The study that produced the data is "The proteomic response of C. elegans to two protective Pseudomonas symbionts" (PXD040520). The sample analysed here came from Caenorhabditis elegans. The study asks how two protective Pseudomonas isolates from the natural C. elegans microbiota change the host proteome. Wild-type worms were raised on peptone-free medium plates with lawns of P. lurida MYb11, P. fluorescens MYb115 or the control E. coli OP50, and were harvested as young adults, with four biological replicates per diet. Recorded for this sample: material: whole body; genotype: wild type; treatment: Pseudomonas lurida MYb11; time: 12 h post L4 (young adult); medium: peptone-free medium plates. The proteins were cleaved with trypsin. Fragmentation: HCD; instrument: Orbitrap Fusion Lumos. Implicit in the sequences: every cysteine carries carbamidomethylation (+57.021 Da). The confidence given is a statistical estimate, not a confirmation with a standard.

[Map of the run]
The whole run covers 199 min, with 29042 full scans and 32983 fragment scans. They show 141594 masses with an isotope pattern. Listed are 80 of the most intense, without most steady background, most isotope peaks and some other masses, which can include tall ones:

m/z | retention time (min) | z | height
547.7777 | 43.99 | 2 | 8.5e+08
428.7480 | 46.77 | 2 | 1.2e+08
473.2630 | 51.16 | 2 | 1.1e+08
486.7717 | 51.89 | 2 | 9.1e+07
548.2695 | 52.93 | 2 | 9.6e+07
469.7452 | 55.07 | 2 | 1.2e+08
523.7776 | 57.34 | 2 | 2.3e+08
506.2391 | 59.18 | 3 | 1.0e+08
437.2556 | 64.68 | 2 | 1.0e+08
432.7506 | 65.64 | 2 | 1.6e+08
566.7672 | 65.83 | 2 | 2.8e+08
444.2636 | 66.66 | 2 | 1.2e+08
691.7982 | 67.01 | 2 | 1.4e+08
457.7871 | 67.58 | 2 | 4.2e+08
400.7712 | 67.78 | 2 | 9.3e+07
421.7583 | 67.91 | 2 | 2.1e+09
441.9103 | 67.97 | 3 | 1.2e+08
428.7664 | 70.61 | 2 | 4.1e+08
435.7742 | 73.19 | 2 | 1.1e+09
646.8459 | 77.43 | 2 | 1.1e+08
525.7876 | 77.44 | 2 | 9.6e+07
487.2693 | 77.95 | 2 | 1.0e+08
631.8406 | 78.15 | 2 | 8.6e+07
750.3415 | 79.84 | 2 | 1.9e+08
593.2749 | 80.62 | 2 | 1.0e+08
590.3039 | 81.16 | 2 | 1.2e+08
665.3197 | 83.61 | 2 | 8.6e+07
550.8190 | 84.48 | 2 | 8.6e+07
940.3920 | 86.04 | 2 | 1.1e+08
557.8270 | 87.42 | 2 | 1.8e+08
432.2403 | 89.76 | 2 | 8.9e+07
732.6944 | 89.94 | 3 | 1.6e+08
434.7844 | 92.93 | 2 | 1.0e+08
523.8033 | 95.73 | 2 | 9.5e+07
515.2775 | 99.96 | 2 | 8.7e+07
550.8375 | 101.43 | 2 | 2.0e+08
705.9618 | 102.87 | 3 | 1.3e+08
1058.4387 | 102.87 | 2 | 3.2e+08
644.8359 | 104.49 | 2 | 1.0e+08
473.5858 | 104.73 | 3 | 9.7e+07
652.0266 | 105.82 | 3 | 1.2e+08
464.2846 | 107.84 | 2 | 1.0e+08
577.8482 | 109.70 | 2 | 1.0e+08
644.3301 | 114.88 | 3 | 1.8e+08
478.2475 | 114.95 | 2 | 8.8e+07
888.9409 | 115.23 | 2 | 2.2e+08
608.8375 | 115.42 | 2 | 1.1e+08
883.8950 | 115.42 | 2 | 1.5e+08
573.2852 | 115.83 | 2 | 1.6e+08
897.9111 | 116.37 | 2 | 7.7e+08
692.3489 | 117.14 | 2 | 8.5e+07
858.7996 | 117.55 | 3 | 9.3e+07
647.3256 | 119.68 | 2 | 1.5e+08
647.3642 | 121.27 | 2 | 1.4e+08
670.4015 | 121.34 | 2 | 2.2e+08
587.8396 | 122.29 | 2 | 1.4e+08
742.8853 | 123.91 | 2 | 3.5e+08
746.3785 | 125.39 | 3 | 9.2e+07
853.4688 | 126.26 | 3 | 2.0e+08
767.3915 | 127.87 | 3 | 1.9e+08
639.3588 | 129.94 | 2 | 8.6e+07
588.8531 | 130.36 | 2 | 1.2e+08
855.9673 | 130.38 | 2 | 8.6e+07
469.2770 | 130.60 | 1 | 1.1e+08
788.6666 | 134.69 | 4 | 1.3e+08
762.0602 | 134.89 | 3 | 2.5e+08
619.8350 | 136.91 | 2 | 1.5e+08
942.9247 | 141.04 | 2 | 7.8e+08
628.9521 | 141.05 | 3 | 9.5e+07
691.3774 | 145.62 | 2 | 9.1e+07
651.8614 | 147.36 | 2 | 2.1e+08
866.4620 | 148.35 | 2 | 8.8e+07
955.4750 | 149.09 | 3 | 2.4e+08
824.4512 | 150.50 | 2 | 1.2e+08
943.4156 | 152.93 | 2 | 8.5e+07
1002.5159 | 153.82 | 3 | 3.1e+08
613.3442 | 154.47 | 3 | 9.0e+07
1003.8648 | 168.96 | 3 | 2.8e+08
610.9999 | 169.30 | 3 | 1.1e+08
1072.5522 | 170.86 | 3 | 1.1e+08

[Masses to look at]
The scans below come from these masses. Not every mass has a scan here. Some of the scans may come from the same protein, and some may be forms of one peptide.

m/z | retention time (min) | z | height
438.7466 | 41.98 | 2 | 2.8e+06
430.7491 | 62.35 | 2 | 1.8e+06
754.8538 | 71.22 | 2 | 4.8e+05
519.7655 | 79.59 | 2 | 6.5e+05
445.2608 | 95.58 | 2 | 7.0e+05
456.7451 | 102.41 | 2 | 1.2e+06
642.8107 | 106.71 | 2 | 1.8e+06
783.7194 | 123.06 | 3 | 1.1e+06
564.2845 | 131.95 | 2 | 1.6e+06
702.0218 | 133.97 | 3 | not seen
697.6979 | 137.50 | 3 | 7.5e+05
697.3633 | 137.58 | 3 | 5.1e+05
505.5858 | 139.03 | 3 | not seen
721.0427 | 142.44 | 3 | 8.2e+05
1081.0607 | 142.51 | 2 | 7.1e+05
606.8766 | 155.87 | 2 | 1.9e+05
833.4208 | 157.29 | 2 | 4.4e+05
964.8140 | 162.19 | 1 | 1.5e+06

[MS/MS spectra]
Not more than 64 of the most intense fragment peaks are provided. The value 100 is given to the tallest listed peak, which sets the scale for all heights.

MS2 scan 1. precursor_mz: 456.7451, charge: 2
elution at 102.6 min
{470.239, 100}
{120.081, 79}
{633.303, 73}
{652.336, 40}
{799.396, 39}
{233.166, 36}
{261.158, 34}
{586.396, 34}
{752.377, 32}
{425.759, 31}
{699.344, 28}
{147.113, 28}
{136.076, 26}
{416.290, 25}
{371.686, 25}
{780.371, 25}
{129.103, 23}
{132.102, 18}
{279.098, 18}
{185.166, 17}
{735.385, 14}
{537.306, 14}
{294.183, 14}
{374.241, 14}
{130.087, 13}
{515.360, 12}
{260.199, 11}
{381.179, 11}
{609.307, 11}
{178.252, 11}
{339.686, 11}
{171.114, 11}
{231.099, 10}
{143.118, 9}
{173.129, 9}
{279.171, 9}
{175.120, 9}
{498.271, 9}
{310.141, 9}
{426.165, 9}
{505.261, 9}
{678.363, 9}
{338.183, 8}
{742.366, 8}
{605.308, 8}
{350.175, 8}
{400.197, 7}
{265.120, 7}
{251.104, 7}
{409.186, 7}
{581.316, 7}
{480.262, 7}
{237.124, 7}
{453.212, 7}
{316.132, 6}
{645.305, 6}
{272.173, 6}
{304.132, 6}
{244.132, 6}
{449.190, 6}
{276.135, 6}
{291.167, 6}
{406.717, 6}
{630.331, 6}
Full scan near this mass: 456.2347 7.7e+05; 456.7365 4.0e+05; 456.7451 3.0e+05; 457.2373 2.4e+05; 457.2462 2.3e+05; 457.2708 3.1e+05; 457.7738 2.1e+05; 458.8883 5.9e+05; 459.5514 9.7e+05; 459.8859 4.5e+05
Candidate: LFDYLNK (highly likely)
Assignments:
{470.239, 100} = ?
{120.081, 79} = immonium F
{633.303, 73} = ?
{652.336, 40} = b5
{799.396, 39} = y6
{233.166, 36} = a2
{261.158, 34} = b2
{586.396, 34} = ?
{752.377, 32} = ?
{425.759, 31} = ?
{699.344, 28} = ?
{147.113, 28} = y1
{136.076, 26} = immonium Y
{416.290, 25} = ?
{371.686, 25} = ?
{780.371, 25} = ?
{129.103, 23} = y1-H2O
{132.102, 18} = ?
{279.098, 18} = ?
{185.166, 17} = ?
{735.385, 14} = ?
{537.306, 14} = y4
{294.183, 14} = ?
{374.241, 14} = y3
{130.087, 13} = y1-NH3
{515.360, 12} = ?
{260.199, 11} = ?
{381.179, 11} = ?
{609.307, 11} = ?
{178.252, 11} = ?
{339.686, 11} = ?
{171.114, 11} = ?
{231.099, 10} = ?
{143.118, 9} = ?
{173.129, 9} = ?
{279.171, 9} = ?
{175.120, 9} = ?
{498.271, 9} = ?
{310.141, 9} = ?
{426.165, 9} = internal FDY
{505.261, 9} = ?
{678.363, 9} = ?
{338.183, 8} = ?
{742.366, 8} = ?
{605.308, 8} = ?
{350.175, 8} = ?
{400.197, 7} = ?
{265.120, 7} = ?
{251.104, 7} = ?
{409.186, 7} = ?
{581.316, 7} = ?
{480.262, 7} = ?
{237.124, 7} = ?
{453.212, 7} = ?
{316.132, 6} = ?
{645.305, 6} = ?
{272.173, 6} = ?
{304.132, 6} = ?
{244.132, 6} = y2-NH3
{449.190, 6} = ?
{276.135, 6} = ?
{291.167, 6} = ?
{406.717, 6} = ?
{630.331, 6} = ?

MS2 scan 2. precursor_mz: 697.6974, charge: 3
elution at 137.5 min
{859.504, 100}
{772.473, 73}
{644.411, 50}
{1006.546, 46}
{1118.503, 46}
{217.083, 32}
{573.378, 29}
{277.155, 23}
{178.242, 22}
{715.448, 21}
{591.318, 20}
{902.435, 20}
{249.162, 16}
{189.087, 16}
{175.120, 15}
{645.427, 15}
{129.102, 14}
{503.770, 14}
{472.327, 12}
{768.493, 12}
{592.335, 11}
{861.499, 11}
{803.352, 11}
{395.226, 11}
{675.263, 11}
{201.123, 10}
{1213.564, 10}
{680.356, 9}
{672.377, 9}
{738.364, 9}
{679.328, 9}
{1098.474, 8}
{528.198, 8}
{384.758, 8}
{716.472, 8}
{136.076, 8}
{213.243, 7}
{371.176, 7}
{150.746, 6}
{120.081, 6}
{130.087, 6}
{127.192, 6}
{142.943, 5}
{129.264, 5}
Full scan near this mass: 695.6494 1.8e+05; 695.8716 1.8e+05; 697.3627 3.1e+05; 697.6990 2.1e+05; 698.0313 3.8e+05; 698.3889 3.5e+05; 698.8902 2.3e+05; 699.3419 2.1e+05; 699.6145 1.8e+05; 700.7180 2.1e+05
Candidate: SEVKFPGEEDLSGAATALLR via the M+1 peak (almost certain)
Assignments:
{859.504, 100} = y9
{772.473, 73} = y8
{644.411, 50} = y6
{1006.546, 46} = ?
{1118.503, 46} = b10
{217.083, 32} = b2
{573.378, 29} = y5
{277.155, 23} = ?
{178.242, 22} = ?
{715.448, 21} = y7
{591.318, 20} = b5
{902.435, 20} = ?
{249.162, 16} = ?
{189.087, 16} = a2
{175.120, 15} = y1
{645.427, 15} = ?
{129.102, 14} = ?
{503.770, 14} = ?
{472.327, 12} = y4
{768.493, 12} = ?
{592.335, 11} = ?
{861.499, 11} = ?
{803.352, 11} = ?
{395.226, 11} = ?
{675.263, 11} = ?
{201.123, 10} = internal LS
{1213.564, 10} = ?
{680.356, 9} = ?
{672.377, 9} = ?
{738.364, 9} = ?
{679.328, 9} = b13-H2O++
{1098.474, 8} = ?
{528.198, 8} = internal PGEED
{384.758, 8} = ?
{716.472, 8} = ?
{136.076, 8} = ?
{213.243, 7} = ?
{371.176, 7} = ?
{150.746, 6} = ?
{120.081, 6} = immonium F
{130.087, 6} = ?
{127.192, 6} = ?
{142.943, 5} = ?
{129.264, 5} = ?

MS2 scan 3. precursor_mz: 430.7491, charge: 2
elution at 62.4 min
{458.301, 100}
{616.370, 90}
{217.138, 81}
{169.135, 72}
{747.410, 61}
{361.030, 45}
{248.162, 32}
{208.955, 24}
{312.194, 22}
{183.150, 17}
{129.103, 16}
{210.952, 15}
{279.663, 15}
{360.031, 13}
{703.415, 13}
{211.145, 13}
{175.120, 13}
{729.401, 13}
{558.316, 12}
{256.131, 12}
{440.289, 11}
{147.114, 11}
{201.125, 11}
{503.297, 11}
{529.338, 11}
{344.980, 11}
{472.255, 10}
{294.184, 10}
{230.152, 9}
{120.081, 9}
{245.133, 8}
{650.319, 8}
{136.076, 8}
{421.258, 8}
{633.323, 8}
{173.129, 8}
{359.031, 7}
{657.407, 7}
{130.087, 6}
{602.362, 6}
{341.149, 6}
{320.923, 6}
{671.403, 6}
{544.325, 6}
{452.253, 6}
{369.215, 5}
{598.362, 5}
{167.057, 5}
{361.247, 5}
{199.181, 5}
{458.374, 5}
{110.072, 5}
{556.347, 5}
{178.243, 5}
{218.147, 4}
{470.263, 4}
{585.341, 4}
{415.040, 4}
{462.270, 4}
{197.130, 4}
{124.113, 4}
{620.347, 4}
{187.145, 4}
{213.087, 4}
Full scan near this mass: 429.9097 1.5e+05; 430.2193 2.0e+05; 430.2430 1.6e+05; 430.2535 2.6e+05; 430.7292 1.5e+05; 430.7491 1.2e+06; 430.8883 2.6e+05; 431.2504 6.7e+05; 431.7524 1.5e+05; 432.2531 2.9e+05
Candidate: IMSAPLTK (almost certain)
Assignments:
{458.301, 100} = y4
{616.370, 90} = y6
{217.138, 81} = a2
{169.135, 72} = ?
{747.410, 61} = y7
{361.030, 45} = ?
{248.162, 32} = y2
{208.955, 24} = ?
{312.194, 22} = internal PLT
{183.150, 17} = internal PL-CO
{129.103, 16} = y1-H2O
{210.952, 15} = ?
{279.663, 15} = ?
{360.031, 13} = ?
{703.415, 13} = ?
{211.145, 13} = internal PL
{175.120, 13} = ?
{729.401, 13} = y7-H2O
{558.316, 12} = ?
{256.131, 12} = internal SAP
{440.289, 11} = y4-H2O
{147.114, 11} = y1
{201.125, 11} = ?
{503.297, 11} = ?
{529.338, 11} = y5
{344.980, 11} = ?
{472.255, 10} = ?
{294.184, 10} = internal PLT-H2O
{230.152, 9} = y2-H2O
{120.081, 9} = ?
{245.133, 8} = b2
{650.319, 8} = ?
{136.076, 8} = ?
{421.258, 8} = ?
{633.323, 8} = ?
{173.129, 8} = ?
{359.031, 7} = ?
{657.407, 7} = ?
{130.087, 6} = y1-NH3
{602.362, 6} = ?
{341.149, 6} = ?
{320.923, 6} = ?
{671.403, 6} = ?
{544.325, 6} = ?
{452.253, 6} = ?
{369.215, 5} = internal SAPL
{598.362, 5} = y6-H2O
{167.057, 5} = ?
{361.247, 5} = y3
{199.181, 5} = ?
{458.374, 5} = ?
{110.072, 5} = ?
{556.347, 5} = ?
{178.243, 5} = ?
{218.147, 4} = ?
{470.263, 4} = ?
{585.341, 4} = ?
{415.040, 4} = ?
{462.270, 4} = ?
{197.130, 4} = ?
{124.113, 4} = ?
{620.347, 4} = ?
{187.145, 4} = ?
{213.087, 4} = ?

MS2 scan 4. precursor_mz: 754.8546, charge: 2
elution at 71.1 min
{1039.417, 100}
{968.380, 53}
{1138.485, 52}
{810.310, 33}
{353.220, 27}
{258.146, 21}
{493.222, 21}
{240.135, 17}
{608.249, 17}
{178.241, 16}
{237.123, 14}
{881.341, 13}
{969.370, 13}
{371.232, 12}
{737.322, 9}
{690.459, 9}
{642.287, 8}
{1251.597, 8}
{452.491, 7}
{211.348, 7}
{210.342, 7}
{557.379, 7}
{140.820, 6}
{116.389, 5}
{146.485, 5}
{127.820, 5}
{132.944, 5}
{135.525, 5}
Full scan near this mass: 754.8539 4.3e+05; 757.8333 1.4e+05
Candidate: GVTLVASASDDGTCR (almost certain)
Assignments:
{1039.417, 100} = y10
{968.380, 53} = y9
{1138.485, 52} = y11
{810.310, 33} = y7
{353.220, 27} = b4-H2O
{258.146, 21} = b3
{493.222, 21} = y4
{240.135, 17} = b3-H2O
{608.249, 17} = y5
{178.241, 16} = ?
{237.123, 14} = ?
{881.341, 13} = y8
{969.370, 13} = ?
{371.232, 12} = b4
{737.322, 9} = ?
{690.459, 9} = ?
{642.287, 8} = ?
{1251.597, 8} = ?
{452.491, 7} = ?
{211.348, 7} = ?
{210.342, 7} = ?
{557.379, 7} = ?
{140.820, 6} = ?
{116.389, 5} = ?
{146.485, 5} = ?
{127.820, 5} = ?
{132.944, 5} = ?
{135.525, 5} = ?

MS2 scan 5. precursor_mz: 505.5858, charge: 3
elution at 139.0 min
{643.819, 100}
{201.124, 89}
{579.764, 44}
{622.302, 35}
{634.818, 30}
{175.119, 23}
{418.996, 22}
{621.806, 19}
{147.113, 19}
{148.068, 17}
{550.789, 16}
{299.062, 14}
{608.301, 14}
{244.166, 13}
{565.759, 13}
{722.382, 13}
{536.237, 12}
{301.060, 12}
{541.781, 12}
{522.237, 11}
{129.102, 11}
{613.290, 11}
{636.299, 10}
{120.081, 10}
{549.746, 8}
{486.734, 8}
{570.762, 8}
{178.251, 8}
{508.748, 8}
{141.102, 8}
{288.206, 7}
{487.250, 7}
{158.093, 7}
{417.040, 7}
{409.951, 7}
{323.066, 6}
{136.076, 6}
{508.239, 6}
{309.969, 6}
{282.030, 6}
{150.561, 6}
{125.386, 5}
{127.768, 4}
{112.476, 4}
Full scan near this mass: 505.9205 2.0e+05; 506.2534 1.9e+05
Candidate: not identified

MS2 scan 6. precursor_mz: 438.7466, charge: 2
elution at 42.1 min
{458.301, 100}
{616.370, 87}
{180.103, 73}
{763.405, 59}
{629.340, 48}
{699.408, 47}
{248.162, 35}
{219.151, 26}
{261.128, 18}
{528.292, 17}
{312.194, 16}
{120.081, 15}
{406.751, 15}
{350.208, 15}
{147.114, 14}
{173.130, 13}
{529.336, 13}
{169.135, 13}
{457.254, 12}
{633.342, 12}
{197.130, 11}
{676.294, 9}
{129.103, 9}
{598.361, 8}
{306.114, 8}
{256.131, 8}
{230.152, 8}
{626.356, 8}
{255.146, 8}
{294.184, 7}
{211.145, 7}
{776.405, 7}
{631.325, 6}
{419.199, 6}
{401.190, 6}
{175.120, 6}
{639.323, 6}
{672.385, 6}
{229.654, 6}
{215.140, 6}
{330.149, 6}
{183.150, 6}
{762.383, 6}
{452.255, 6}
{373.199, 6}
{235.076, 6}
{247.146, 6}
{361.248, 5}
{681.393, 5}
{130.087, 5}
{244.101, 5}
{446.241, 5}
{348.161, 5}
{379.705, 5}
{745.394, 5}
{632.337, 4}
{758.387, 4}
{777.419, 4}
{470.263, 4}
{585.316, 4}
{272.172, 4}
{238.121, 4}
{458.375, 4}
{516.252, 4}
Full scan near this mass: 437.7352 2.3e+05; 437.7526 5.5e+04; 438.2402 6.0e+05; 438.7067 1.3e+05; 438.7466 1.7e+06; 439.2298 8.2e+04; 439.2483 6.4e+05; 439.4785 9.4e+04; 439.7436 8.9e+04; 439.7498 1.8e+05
Compared with scan 3, the neutral mass is about 16.00 Da heavier. Recurring here: that scan's y1, y2, y3, y4, y5 and y6. Moved by the same mass: that scan's b2 to 261.128, y7 to 763.405.
Candidate: IM[Oxidation]SAPLTK (almost certain)
Assignments:
{458.301, 100} = y4
{616.370, 87} = y6
{180.103, 73} = ?
{763.405, 59} = y7
{629.340, 48} = b6
{699.408, 47} = y7-CH4SO
{248.162, 35} = y2
{219.151, 26} = ?
{261.128, 18} = b2
{528.292, 17} = ?
{312.194, 16} = internal PLT
{120.081, 15} = ?
{406.751, 15} = p-CH4SO++
{350.208, 15} = ?
{147.114, 14} = y1
{173.130, 13} = ?
{529.336, 13} = y5
{169.135, 13} = ?
{457.254, 12} = ?
{633.342, 12} = ?
{197.130, 11} = b2-CH4SO
{676.294, 9} = ?
{129.103, 9} = y1-H2O
{598.361, 8} = y6-H2O
{306.114, 8} = internal M[Oxidation]SA
{256.131, 8} = internal SAP
{230.152, 8} = y2-H2O
{626.356, 8} = ?
{255.146, 8} = ?
{294.184, 7} = internal PLT-H2O
{211.145, 7} = internal PL
{776.405, 7} = ?
{631.325, 6} = ?
{419.199, 6} = b4
{401.190, 6} = b4-H2O
{175.120, 6} = ?
{639.323, 6} = ?
{672.385, 6} = ?
{229.654, 6} = y4++
{215.140, 6} = internal LT
{330.149, 6} = b3-H2O
{183.150, 6} = internal PL-CO
{762.383, 6} = ?
{452.255, 6} = b5-CH4SO
{373.199, 6} = y7-H2O++
{235.076, 6} = internal M[Oxidation]S
{247.146, 6} = ?
{361.248, 5} = y3
{681.393, 5} = ?
{130.087, 5} = y1-NH3
{244.101, 5} = ?
{446.241, 5} = ?
{348.161, 5} = b3
{379.705, 5} = ?
{745.394, 5} = y7-H2O
{632.337, 4} = ?
{758.387, 4} = ?
{777.419, 4} = ?
{470.263, 4} = ?
{585.316, 4} = ?
{272.172, 4} = ?
{238.121, 4} = internal SAP-H2O
{458.375, 4} = ?
{516.252, 4} = b5

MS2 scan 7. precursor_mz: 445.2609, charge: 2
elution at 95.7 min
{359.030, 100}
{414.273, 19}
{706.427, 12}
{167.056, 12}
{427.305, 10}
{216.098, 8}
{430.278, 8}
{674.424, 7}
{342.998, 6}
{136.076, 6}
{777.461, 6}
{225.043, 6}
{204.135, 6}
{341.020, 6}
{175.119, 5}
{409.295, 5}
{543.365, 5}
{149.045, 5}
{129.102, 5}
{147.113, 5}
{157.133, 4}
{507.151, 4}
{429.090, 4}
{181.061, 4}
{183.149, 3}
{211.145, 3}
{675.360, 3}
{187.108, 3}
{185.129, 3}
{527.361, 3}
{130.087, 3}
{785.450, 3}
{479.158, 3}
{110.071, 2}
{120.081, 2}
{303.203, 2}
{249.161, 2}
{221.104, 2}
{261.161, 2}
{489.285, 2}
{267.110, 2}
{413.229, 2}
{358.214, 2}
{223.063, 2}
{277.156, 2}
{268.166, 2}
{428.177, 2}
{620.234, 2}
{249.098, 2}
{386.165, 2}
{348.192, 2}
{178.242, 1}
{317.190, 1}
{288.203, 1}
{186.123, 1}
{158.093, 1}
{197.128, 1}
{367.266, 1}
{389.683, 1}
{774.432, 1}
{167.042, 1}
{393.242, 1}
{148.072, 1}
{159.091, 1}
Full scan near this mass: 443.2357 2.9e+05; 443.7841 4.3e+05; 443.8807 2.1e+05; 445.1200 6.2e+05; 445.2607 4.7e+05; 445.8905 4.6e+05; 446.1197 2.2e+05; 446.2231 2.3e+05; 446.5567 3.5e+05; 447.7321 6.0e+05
Candidate: SQFLPLGK (almost certain)
Assignments:
{359.030, 100} = ?
{414.273, 19} = y4
{706.427, 12} = ?
{167.056, 12} = ?
{427.305, 10} = ?
{216.098, 8} = b2
{430.278, 8} = ?
{674.424, 7} = y6
{342.998, 6} = ?
{136.076, 6} = ?
{777.461, 6} = ?
{225.043, 6} = ?
{204.135, 6} = y2
{341.020, 6} = ?
{175.119, 5} = ?
{409.295, 5} = ?
{543.365, 5} = ?
{149.045, 5} = ?
{129.102, 5} = y1-H2O
{147.113, 5} = y1
{157.133, 4} = ?
{507.151, 4} = ?
{429.090, 4} = ?
{181.061, 4} = ?
{183.149, 3} = ?
{211.145, 3} = ?
{675.360, 3} = ?
{187.108, 3} = y2-NH3
{185.129, 3} = ?
{527.361, 3} = y5
{130.087, 3} = y1-NH3
{785.450, 3} = y7-NH3
{479.158, 3} = ?
{110.071, 2} = ?
{120.081, 2} = immonium F
{303.203, 2} = ?
{249.161, 2} = ?
{221.104, 2} = ?
{261.161, 2} = ?
{489.285, 2} = ?
{267.110, 2} = ?
{413.229, 2} = ?
{358.214, 2} = ?
{223.063, 2} = ?
{277.156, 2} = ?
{268.166, 2} = ?
{428.177, 2} = ?
{620.234, 2} = ?
{249.098, 2} = ?
{386.165, 2} = ?
{348.192, 2} = ?
{178.242, 1} = ?
{317.190, 1} = ?
{288.203, 1} = ?
{186.123, 1} = y2-H2O
{158.093, 1} = ?
{197.128, 1} = ?
{367.266, 1} = ?
{389.683, 1} = ?
{774.432, 1} = ?
{167.042, 1} = ?
{393.242, 1} = ?
{148.072, 1} = ?
{159.091, 1} = ?

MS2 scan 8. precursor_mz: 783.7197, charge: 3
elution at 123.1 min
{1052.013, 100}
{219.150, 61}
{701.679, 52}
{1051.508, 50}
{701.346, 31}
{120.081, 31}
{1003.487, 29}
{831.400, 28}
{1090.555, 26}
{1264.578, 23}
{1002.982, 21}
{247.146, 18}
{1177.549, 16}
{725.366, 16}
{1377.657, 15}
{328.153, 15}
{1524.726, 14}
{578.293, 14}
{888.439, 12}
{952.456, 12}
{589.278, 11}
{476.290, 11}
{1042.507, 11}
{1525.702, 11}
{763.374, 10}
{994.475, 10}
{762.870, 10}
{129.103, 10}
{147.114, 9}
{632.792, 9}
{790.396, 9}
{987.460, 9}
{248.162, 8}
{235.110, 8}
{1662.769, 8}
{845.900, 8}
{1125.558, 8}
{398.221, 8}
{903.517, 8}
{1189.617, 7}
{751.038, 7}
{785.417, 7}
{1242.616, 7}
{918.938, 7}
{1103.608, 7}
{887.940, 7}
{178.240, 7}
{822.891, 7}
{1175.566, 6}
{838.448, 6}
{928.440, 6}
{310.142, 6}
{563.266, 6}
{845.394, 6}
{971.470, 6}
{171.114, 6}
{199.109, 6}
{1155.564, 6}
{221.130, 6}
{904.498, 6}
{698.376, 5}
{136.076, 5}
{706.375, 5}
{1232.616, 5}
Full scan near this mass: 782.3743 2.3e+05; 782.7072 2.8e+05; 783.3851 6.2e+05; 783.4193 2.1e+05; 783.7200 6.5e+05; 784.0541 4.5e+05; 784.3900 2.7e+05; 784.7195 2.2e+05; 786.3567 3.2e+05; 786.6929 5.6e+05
Candidate: unknown

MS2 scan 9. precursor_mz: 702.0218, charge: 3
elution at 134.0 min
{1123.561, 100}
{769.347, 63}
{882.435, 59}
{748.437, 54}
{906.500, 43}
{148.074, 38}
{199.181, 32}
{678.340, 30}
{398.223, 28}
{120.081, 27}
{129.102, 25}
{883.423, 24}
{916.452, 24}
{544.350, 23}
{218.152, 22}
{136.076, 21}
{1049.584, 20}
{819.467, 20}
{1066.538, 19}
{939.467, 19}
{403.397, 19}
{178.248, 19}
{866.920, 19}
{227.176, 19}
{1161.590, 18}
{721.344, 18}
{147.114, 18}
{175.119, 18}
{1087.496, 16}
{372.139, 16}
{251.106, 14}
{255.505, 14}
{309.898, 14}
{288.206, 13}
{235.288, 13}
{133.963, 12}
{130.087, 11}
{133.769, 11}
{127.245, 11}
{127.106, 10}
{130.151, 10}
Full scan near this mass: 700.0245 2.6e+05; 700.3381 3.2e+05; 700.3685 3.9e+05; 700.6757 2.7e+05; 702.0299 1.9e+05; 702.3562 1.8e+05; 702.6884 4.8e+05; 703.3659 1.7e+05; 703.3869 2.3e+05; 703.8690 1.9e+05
Candidate: LHFPGGCLVGCSAGFLNVAK (almost certain)
Assignments:
{1123.561, 100} = y11
{769.347, 63} = b7
{882.435, 59} = b8
{748.437, 54} = y7
{906.500, 43} = y9
{148.074, 38} = ?
{199.181, 32} = ?
{678.340, 30} = ?
{398.223, 28} = b3
{120.081, 27} = immonium F
{129.102, 25} = y1-H2O
{883.423, 24} = ?
{916.452, 24} = ?
{544.350, 23} = y5
{218.152, 22} = y2
{136.076, 21} = ?
{1049.584, 20} = ?
{819.467, 20} = y8
{1066.538, 19} = y10
{939.467, 19} = ?
{403.397, 19} = ?
{178.248, 19} = ?
{866.920, 19} = ?
{227.176, 19} = ?
{1161.590, 18} = ?
{721.344, 18} = ?
{147.114, 18} = y1
{175.119, 18} = ?
{1087.496, 16} = ?
{372.139, 16} = ?
{251.106, 14} = ?
{255.505, 14} = ?
{309.898, 14} = ?
{288.206, 13} = ?
{235.288, 13} = ?
{133.963, 12} = ?
{130.087, 11} = y1-NH3
{133.769, 11} = ?
{127.245, 11} = ?
{127.106, 10} = ?
{130.151, 10} = ?

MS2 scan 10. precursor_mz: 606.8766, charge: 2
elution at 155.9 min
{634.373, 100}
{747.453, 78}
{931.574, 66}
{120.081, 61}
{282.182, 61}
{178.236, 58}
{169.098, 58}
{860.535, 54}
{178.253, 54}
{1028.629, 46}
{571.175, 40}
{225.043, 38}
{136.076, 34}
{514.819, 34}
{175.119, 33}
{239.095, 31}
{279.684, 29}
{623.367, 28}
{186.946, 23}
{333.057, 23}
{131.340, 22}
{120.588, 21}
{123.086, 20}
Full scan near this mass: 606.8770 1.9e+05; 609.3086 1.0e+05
Candidate: AIPALLAIFQR (almost certain)
Assignments:
{634.373, 100} = y5
{747.453, 78} = y6
{931.574, 66} = y8
{120.081, 61} = immonium F
{282.182, 61} = b3
{178.236, 58} = ?
{169.098, 58} = internal PA
{860.535, 54} = y7
{178.253, 54} = ?
{1028.629, 46} = y9
{571.175, 40} = ?
{225.043, 38} = ?
{136.076, 34} = ?
{514.819, 34} = y9++
{175.119, 33} = y1
{239.095, 31} = ?
{279.684, 29} = ?
{623.367, 28} = ?
{186.946, 23} = ?
{333.057, 23} = ?
{131.340, 22} = ?
{120.588, 21} = ?
{123.086, 20} = ?

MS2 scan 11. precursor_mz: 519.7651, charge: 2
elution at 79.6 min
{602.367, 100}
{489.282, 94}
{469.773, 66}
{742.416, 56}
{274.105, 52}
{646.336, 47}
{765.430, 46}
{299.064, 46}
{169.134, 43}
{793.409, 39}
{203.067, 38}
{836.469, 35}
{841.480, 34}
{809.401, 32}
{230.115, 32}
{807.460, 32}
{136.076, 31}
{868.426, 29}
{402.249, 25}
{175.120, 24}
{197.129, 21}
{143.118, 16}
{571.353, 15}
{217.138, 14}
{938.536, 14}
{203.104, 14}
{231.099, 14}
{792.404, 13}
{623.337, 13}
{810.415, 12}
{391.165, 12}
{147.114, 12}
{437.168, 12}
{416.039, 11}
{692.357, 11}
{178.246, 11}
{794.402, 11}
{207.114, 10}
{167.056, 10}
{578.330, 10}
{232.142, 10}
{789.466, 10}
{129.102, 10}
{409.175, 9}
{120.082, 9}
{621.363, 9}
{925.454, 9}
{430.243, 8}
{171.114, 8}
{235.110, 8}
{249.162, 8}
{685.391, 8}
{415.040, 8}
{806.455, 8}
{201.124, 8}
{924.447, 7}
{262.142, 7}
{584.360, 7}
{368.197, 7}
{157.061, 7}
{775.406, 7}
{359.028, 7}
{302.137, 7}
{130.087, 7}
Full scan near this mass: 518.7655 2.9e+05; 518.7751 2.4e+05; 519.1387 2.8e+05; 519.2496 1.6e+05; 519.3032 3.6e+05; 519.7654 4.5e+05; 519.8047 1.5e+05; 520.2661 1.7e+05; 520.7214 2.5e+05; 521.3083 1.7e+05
Candidate: SDAYLSGIGR (almost certain)
Assignments:
{602.367, 100} = y6
{489.282, 94} = y5
{469.773, 66} = ?
{742.416, 56} = ?
{274.105, 52} = b3
{646.336, 47} = ?
{765.430, 46} = y7
{299.064, 46} = ?
{169.134, 43} = ?
{793.409, 39} = ?
{203.067, 38} = b2
{836.469, 35} = y8
{841.480, 34} = ?
{809.401, 32} = ?
{230.115, 32} = ?
{807.460, 32} = ?
{136.076, 31} = immonium Y
{868.426, 29} = ?
{402.249, 25} = y4
{175.120, 24} = y1
{197.129, 21} = ?
{143.118, 16} = ?
{571.353, 15} = ?
{217.138, 14} = ?
{938.536, 14} = ?
{203.104, 14} = ?
{231.099, 14} = ?
{792.404, 13} = ?
{623.337, 13} = ?
{810.415, 12} = ?
{391.165, 12} = ?
{147.114, 12} = ?
{437.168, 12} = b4
{416.039, 11} = ?
{692.357, 11} = ?
{178.246, 11} = ?
{794.402, 11} = ?
{207.114, 10} = ?
{167.056, 10} = ?
{578.330, 10} = ?
{232.142, 10} = y2
{789.466, 10} = ?
{129.102, 10} = ?
{409.175, 9} = a4
{120.082, 9} = ?
{621.363, 9} = ?
{925.454, 9} = ?
{430.243, 8} = ?
{171.114, 8} = ?
{235.110, 8} = ?
{249.162, 8} = ?
{685.391, 8} = ?
{415.040, 8} = ?
{806.455, 8} = ?
{201.124, 8} = ?
{924.447, 7} = ?
{262.142, 7} = ?
{584.360, 7} = y6-H2O
{368.197, 7} = ?
{157.061, 7} = ?
{775.406, 7} = ?
{359.028, 7} = ?
{302.137, 7} = ?
{130.087, 7} = ?
Likely also present: VPVGNPLVDK, 2+, precursor 519.30. Ions: y1 147.114, b2 197.129, y2 262.142, y5 571.353, y6 685.391, y7 742.416, y8 841.480, y9 938.536

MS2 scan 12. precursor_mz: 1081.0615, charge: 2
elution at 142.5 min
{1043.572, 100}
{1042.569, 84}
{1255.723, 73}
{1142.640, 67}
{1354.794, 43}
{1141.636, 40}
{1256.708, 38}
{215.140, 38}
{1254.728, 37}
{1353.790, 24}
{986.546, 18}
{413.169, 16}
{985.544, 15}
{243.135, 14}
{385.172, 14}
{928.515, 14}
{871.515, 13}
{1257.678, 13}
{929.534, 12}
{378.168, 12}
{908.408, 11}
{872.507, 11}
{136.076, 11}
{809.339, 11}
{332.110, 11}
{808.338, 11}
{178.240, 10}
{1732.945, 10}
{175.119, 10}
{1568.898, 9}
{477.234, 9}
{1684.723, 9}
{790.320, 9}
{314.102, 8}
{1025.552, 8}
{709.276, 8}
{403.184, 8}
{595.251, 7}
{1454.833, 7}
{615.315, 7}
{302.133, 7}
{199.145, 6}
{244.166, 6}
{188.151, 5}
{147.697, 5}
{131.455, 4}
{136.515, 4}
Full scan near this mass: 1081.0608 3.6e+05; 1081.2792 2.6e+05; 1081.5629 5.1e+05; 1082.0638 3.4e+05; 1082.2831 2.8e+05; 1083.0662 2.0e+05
Candidate: ESDVYDVVIVGGGPSGLSAAIR (highly likely)
Assignments:
{1043.572, 100} = y12 13C
{1042.569, 84} = y12
{1255.723, 73} = ?
{1142.640, 67} = ?
{1354.794, 43} = ?
{1141.636, 40} = y13
{1256.708, 38} = ?
{215.140, 38} = ?
{1254.728, 37} = y14
{1353.790, 24} = y15
{986.546, 18} = y11 13C
{413.169, 16} = b4-H2O
{985.544, 15} = y11
{243.135, 14} = ?
{385.172, 14} = ?
{928.515, 14} = y10
{871.515, 13} = y9
{1257.678, 13} = ?
{929.534, 12} = ?
{378.168, 12} = internal DVY
{908.408, 11} = ?
{872.507, 11} = ?
{136.076, 11} = immonium Y
{809.339, 11} = b7 13C
{332.110, 11} = b3
{808.338, 11} = b7
{178.240, 10} = ?
{1732.945, 10} = ?
{175.119, 10} = y1
{1568.898, 9} = ?
{477.234, 9} = internal VYDV
{1684.723, 9} = ?
{790.320, 9} = b7-H2O
{314.102, 8} = b3-H2O
{1025.552, 8} = y12-NH3
{709.276, 8} = b6
{403.184, 8} = ?
{595.251, 7} = ?
{1454.833, 7} = ?
{615.315, 7} = ?
{302.133, 7} = internal SDV
{199.145, 6} = ?
{244.166, 6} = ?
{188.151, 5} = ?
{147.697, 5} = ?
{131.455, 4} = ?
{136.515, 4} = ?

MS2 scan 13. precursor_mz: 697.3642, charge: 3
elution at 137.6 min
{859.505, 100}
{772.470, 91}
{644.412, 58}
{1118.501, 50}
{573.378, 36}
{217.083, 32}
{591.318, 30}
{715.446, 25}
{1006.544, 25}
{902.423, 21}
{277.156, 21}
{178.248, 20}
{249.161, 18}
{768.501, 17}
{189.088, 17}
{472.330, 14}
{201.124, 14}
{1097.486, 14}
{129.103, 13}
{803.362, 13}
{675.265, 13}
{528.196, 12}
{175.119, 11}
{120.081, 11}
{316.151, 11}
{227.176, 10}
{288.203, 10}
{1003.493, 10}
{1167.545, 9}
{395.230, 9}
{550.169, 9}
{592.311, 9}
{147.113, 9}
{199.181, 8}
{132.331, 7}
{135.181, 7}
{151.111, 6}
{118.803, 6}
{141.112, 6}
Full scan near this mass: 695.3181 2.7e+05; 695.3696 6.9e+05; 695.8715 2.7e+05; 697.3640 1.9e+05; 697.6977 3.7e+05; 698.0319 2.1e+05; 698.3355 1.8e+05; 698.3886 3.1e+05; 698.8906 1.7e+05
Candidate: SEVKFPGEEDLSGAATALLR (almost certain)
Assignments:
{859.505, 100} = y9
{772.470, 91} = y8
{644.412, 58} = y6
{1118.501, 50} = b10
{573.378, 36} = y5
{217.083, 32} = b2
{591.318, 30} = b5
{715.446, 25} = y7
{1006.544, 25} = ?
{902.423, 21} = ?
{277.156, 21} = ?
{178.248, 20} = ?
{249.161, 18} = ?
{768.501, 17} = ?
{189.088, 17} = a2
{472.330, 14} = y4
{201.124, 14} = internal LS
{1097.486, 14} = ?
{129.103, 13} = ?
{803.362, 13} = ?
{675.265, 13} = ?
{528.196, 12} = internal PGEED
{175.119, 11} = y1
{120.081, 11} = immonium F
{316.151, 11} = b3
{227.176, 10} = internal LL
{288.203, 10} = y2
{1003.493, 10} = b9
{1167.545, 9} = ?
{395.230, 9} = ?
{550.169, 9} = ?
{592.311, 9} = ?
{147.113, 9} = ?
{199.181, 8} = internal LL-CO
{132.331, 7} = ?
{135.181, 7} = ?
{151.111, 6} = ?
{118.803, 6} = ?
{141.112, 6} = ?

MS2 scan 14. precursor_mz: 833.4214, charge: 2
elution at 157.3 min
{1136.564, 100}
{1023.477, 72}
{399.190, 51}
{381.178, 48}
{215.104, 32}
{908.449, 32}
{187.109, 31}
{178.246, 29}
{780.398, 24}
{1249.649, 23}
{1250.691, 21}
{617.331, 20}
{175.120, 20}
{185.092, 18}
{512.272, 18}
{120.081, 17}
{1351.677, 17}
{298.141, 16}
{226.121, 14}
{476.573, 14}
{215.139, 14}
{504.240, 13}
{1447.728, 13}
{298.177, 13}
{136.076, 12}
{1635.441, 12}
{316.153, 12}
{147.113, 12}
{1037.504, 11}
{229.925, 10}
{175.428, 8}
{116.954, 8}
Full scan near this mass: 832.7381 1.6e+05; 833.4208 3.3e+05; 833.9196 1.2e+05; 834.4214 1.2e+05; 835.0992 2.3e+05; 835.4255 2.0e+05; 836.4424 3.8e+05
Candidate: DVTTIIDQYIEAER (almost certain)
Assignments:
{1136.564, 100} = y9
{1023.477, 72} = y8
{399.190, 51} = b4-H2O
{381.178, 48} = ?
{215.104, 32} = b2
{908.449, 32} = y7
{187.109, 31} = a2
{178.246, 29} = ?
{780.398, 24} = y6
{1249.649, 23} = y10
{1250.691, 21} = ?
{617.331, 20} = y5
{175.120, 20} = y1
{185.092, 18} = ?
{512.272, 18} = b5-H2O
{120.081, 17} = ?
{1351.677, 17} = ?
{298.141, 16} = b3-H2O
{226.121, 14} = ?
{476.573, 14} = ?
{215.139, 14} = internal TI
{504.240, 13} = y4
{1447.728, 13} = ?
{298.177, 13} = ?
{136.076, 12} = immonium Y
{1635.441, 12} = ?
{316.153, 12} = b3
{147.113, 12} = ?
{1037.504, 11} = ?
{229.925, 10} = ?
{175.428, 8} = ?
{116.954, 8} = ?

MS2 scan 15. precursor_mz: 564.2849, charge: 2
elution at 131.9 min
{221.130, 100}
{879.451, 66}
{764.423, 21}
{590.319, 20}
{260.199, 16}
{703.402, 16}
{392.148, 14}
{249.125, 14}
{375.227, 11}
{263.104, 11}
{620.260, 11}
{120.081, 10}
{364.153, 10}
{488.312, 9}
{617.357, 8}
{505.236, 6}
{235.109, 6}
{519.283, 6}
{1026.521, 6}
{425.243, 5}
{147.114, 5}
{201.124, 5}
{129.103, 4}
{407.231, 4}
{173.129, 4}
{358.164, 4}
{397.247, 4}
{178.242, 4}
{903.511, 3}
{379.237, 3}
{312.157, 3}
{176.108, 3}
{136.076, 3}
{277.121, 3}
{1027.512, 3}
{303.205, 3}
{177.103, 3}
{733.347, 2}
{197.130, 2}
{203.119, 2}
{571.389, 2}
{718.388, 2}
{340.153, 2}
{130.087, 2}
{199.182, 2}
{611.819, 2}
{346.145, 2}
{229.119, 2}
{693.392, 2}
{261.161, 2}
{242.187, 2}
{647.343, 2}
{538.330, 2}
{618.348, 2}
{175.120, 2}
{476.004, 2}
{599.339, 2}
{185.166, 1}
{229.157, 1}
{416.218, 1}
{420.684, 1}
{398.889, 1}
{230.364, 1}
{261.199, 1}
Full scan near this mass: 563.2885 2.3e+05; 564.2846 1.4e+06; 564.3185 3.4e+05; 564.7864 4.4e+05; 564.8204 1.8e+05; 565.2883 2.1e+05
Candidate: TFDFEIDLK (almost certain)
Assignments:
{221.130, 100} = a2
{879.451, 66} = y7
{764.423, 21} = y6
{590.319, 20} = ?
{260.199, 16} = y2
{703.402, 16} = ?
{392.148, 14} = internal DFE
{249.125, 14} = b2
{375.227, 11} = y3
{263.104, 11} = internal FD
{620.260, 11} = ?
{120.081, 10} = immonium F
{364.153, 10} = b3
{488.312, 9} = y4
{617.357, 8} = y5
{505.236, 6} = internal DFEI
{235.109, 6} = internal FD-CO
{519.283, 6} = ?
{1026.521, 6} = y8
{425.243, 5} = ?
{147.114, 5} = y1
{201.124, 5} = internal ID-CO
{129.103, 4} = y1-H2O
{407.231, 4} = ?
{173.129, 4} = ?
{358.164, 4} = internal EID
{397.247, 4} = ?
{178.242, 4} = ?
{903.511, 3} = ?
{379.237, 3} = ?
{312.157, 3} = ?
{176.108, 3} = ?
{136.076, 3} = ?
{277.121, 3} = internal FE
{1027.512, 3} = ?
{303.205, 3} = ?
{177.103, 3} = ?
{733.347, 2} = ?
{197.130, 2} = ?
{203.119, 2} = ?
{571.389, 2} = ?
{718.388, 2} = ?
{340.153, 2} = internal EID-H2O
{130.087, 2} = y1-NH3
{199.182, 2} = ?
{611.819, 2} = ?
{346.145, 2} = b3-H2O
{229.119, 2} = internal ID
{693.392, 2} = ?
{261.161, 2} = ?
{242.187, 2} = y2-H2O
{647.343, 2} = ?
{538.330, 2} = ?
{618.348, 2} = ?
{175.120, 2} = ?
{476.004, 2} = ?
{599.339, 2} = y5-H2O
{185.166, 1} = ?
{229.157, 1} = ?
{416.218, 1} = ?
{420.684, 1} = ?
{398.889, 1} = ?
{230.364, 1} = ?
{261.199, 1} = ?

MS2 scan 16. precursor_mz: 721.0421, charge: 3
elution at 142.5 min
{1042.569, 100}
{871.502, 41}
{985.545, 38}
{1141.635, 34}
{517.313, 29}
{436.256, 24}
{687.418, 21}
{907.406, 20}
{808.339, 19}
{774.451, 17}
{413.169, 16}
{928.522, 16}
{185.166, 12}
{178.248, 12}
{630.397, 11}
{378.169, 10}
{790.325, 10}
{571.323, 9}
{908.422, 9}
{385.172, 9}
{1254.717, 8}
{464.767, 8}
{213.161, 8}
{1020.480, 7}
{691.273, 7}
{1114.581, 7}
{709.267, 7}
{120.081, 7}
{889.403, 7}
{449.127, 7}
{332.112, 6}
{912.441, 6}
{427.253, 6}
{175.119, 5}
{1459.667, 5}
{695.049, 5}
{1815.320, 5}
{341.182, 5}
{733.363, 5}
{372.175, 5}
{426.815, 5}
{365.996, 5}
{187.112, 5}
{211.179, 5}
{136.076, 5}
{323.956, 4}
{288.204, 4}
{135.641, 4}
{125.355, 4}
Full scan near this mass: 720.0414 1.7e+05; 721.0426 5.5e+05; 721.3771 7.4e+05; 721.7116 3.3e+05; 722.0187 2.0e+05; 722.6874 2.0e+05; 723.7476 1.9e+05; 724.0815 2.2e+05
Same neutral mass as scan 12, in a different charge state and at about the same time. Recurring here: that scan's b7, y1, y9, y10, y11, y12, y13 and y14.
Candidate: ESDVYDVVIVGGGPSGLSAAIR (almost certain)
Assignments:
{1042.569, 100} = y12
{871.502, 41} = y9
{985.545, 38} = y11
{1141.635, 34} = y13
{517.313, 29} = y5
{436.256, 24} = y9++
{687.418, 21} = y7
{907.406, 20} = b8
{808.339, 19} = b7
{774.451, 17} = y8
{413.169, 16} = b4-H2O
{928.522, 16} = y10
{185.166, 12} = internal VI-CO
{178.248, 12} = ?
{630.397, 11} = y6
{378.169, 10} = internal DVY
{790.325, 10} = b7-H2O
{571.323, 9} = y13++
{908.422, 9} = ?
{385.172, 9} = ?
{1254.717, 8} = y14
{464.767, 8} = y10++
{213.161, 8} = internal VI
{1020.480, 7} = b9
{691.273, 7} = ?
{1114.581, 7} = ?
{709.267, 7} = b6
{120.081, 7} = ?
{889.403, 7} = b8-H2O
{449.127, 7} = ?
{332.112, 6} = b3
{912.441, 6} = ?
{427.253, 6} = y9-H2O++
{175.119, 5} = y1
{1459.667, 5} = ?
{695.049, 5} = ?
{1815.320, 5} = ?
{341.182, 5} = ?
{733.363, 5} = ?
{372.175, 5} = ?
{426.815, 5} = ?
{365.996, 5} = ?
{187.112, 5} = ?
{211.179, 5} = ?
{136.076, 5} = immonium Y
{323.956, 4} = ?
{288.204, 4} = y2
{135.641, 4} = ?
{125.355, 4} = ?

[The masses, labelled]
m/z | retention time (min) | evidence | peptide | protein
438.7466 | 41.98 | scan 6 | IM[Oxidation]SAPLTK | rpl-26
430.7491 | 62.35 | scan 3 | IMSAPLTK | rpl-26
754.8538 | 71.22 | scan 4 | GVTLVASASDDGTCR | snrp-40.1
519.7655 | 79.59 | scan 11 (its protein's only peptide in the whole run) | SDAYLSGIGR | dct-17 (rests on one peptide)
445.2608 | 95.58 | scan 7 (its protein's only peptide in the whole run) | SQFLPLGK | pdcd-2 (rests on one peptide)
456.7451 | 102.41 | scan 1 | LFDYLNK | hmg-4 (or a close relative)
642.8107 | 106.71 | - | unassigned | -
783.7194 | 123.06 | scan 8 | unassigned | -
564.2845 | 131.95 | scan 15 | TFDFEIDLK | hmg-4 (or a close relative)
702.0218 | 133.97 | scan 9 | LHFPGGCLVGCSAGFLNVAK | let-721
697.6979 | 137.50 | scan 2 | SEVKFPGEEDLSGAATALLR via the M+1 peak | phy-2
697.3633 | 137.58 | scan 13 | SEVKFPGEEDLSGAATALLR | phy-2
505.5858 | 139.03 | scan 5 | unassigned | -
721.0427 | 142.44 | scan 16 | ESDVYDVVIVGGGPSGLSAAIR | let-721
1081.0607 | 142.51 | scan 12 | ESDVYDVVIVGGGPSGLSAAIR | let-721
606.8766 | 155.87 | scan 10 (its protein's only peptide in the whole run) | AIPALLAIFQR | lin-66 (rests on one peptide)
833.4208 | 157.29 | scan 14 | DVTTIIDQYIEAER | phy-2
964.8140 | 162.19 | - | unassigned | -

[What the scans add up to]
- Scans 1 and 15: 2 peptides of FACT complex subunit SSRP1-A (hmg-4, P41848). These scans cover residues 390-398 and 416-422 of its 697 residues. Each could also come from a close relative.
- Scans 2, 13 and 14: 2 peptides of Prolyl 4-hydroxylase subunit alpha-2 (phy-2, Q20065). These scans cover residues 34-47 and 118-137 of its 539 residues.
- Scans 9, 12 and 16: 2 peptides of Electron transfer flavoprotein-ubiquinone oxidoreductase, mitochondrial (let-721, Q11190). These scans cover residues 47-68 and 358-377 of its 597 residues.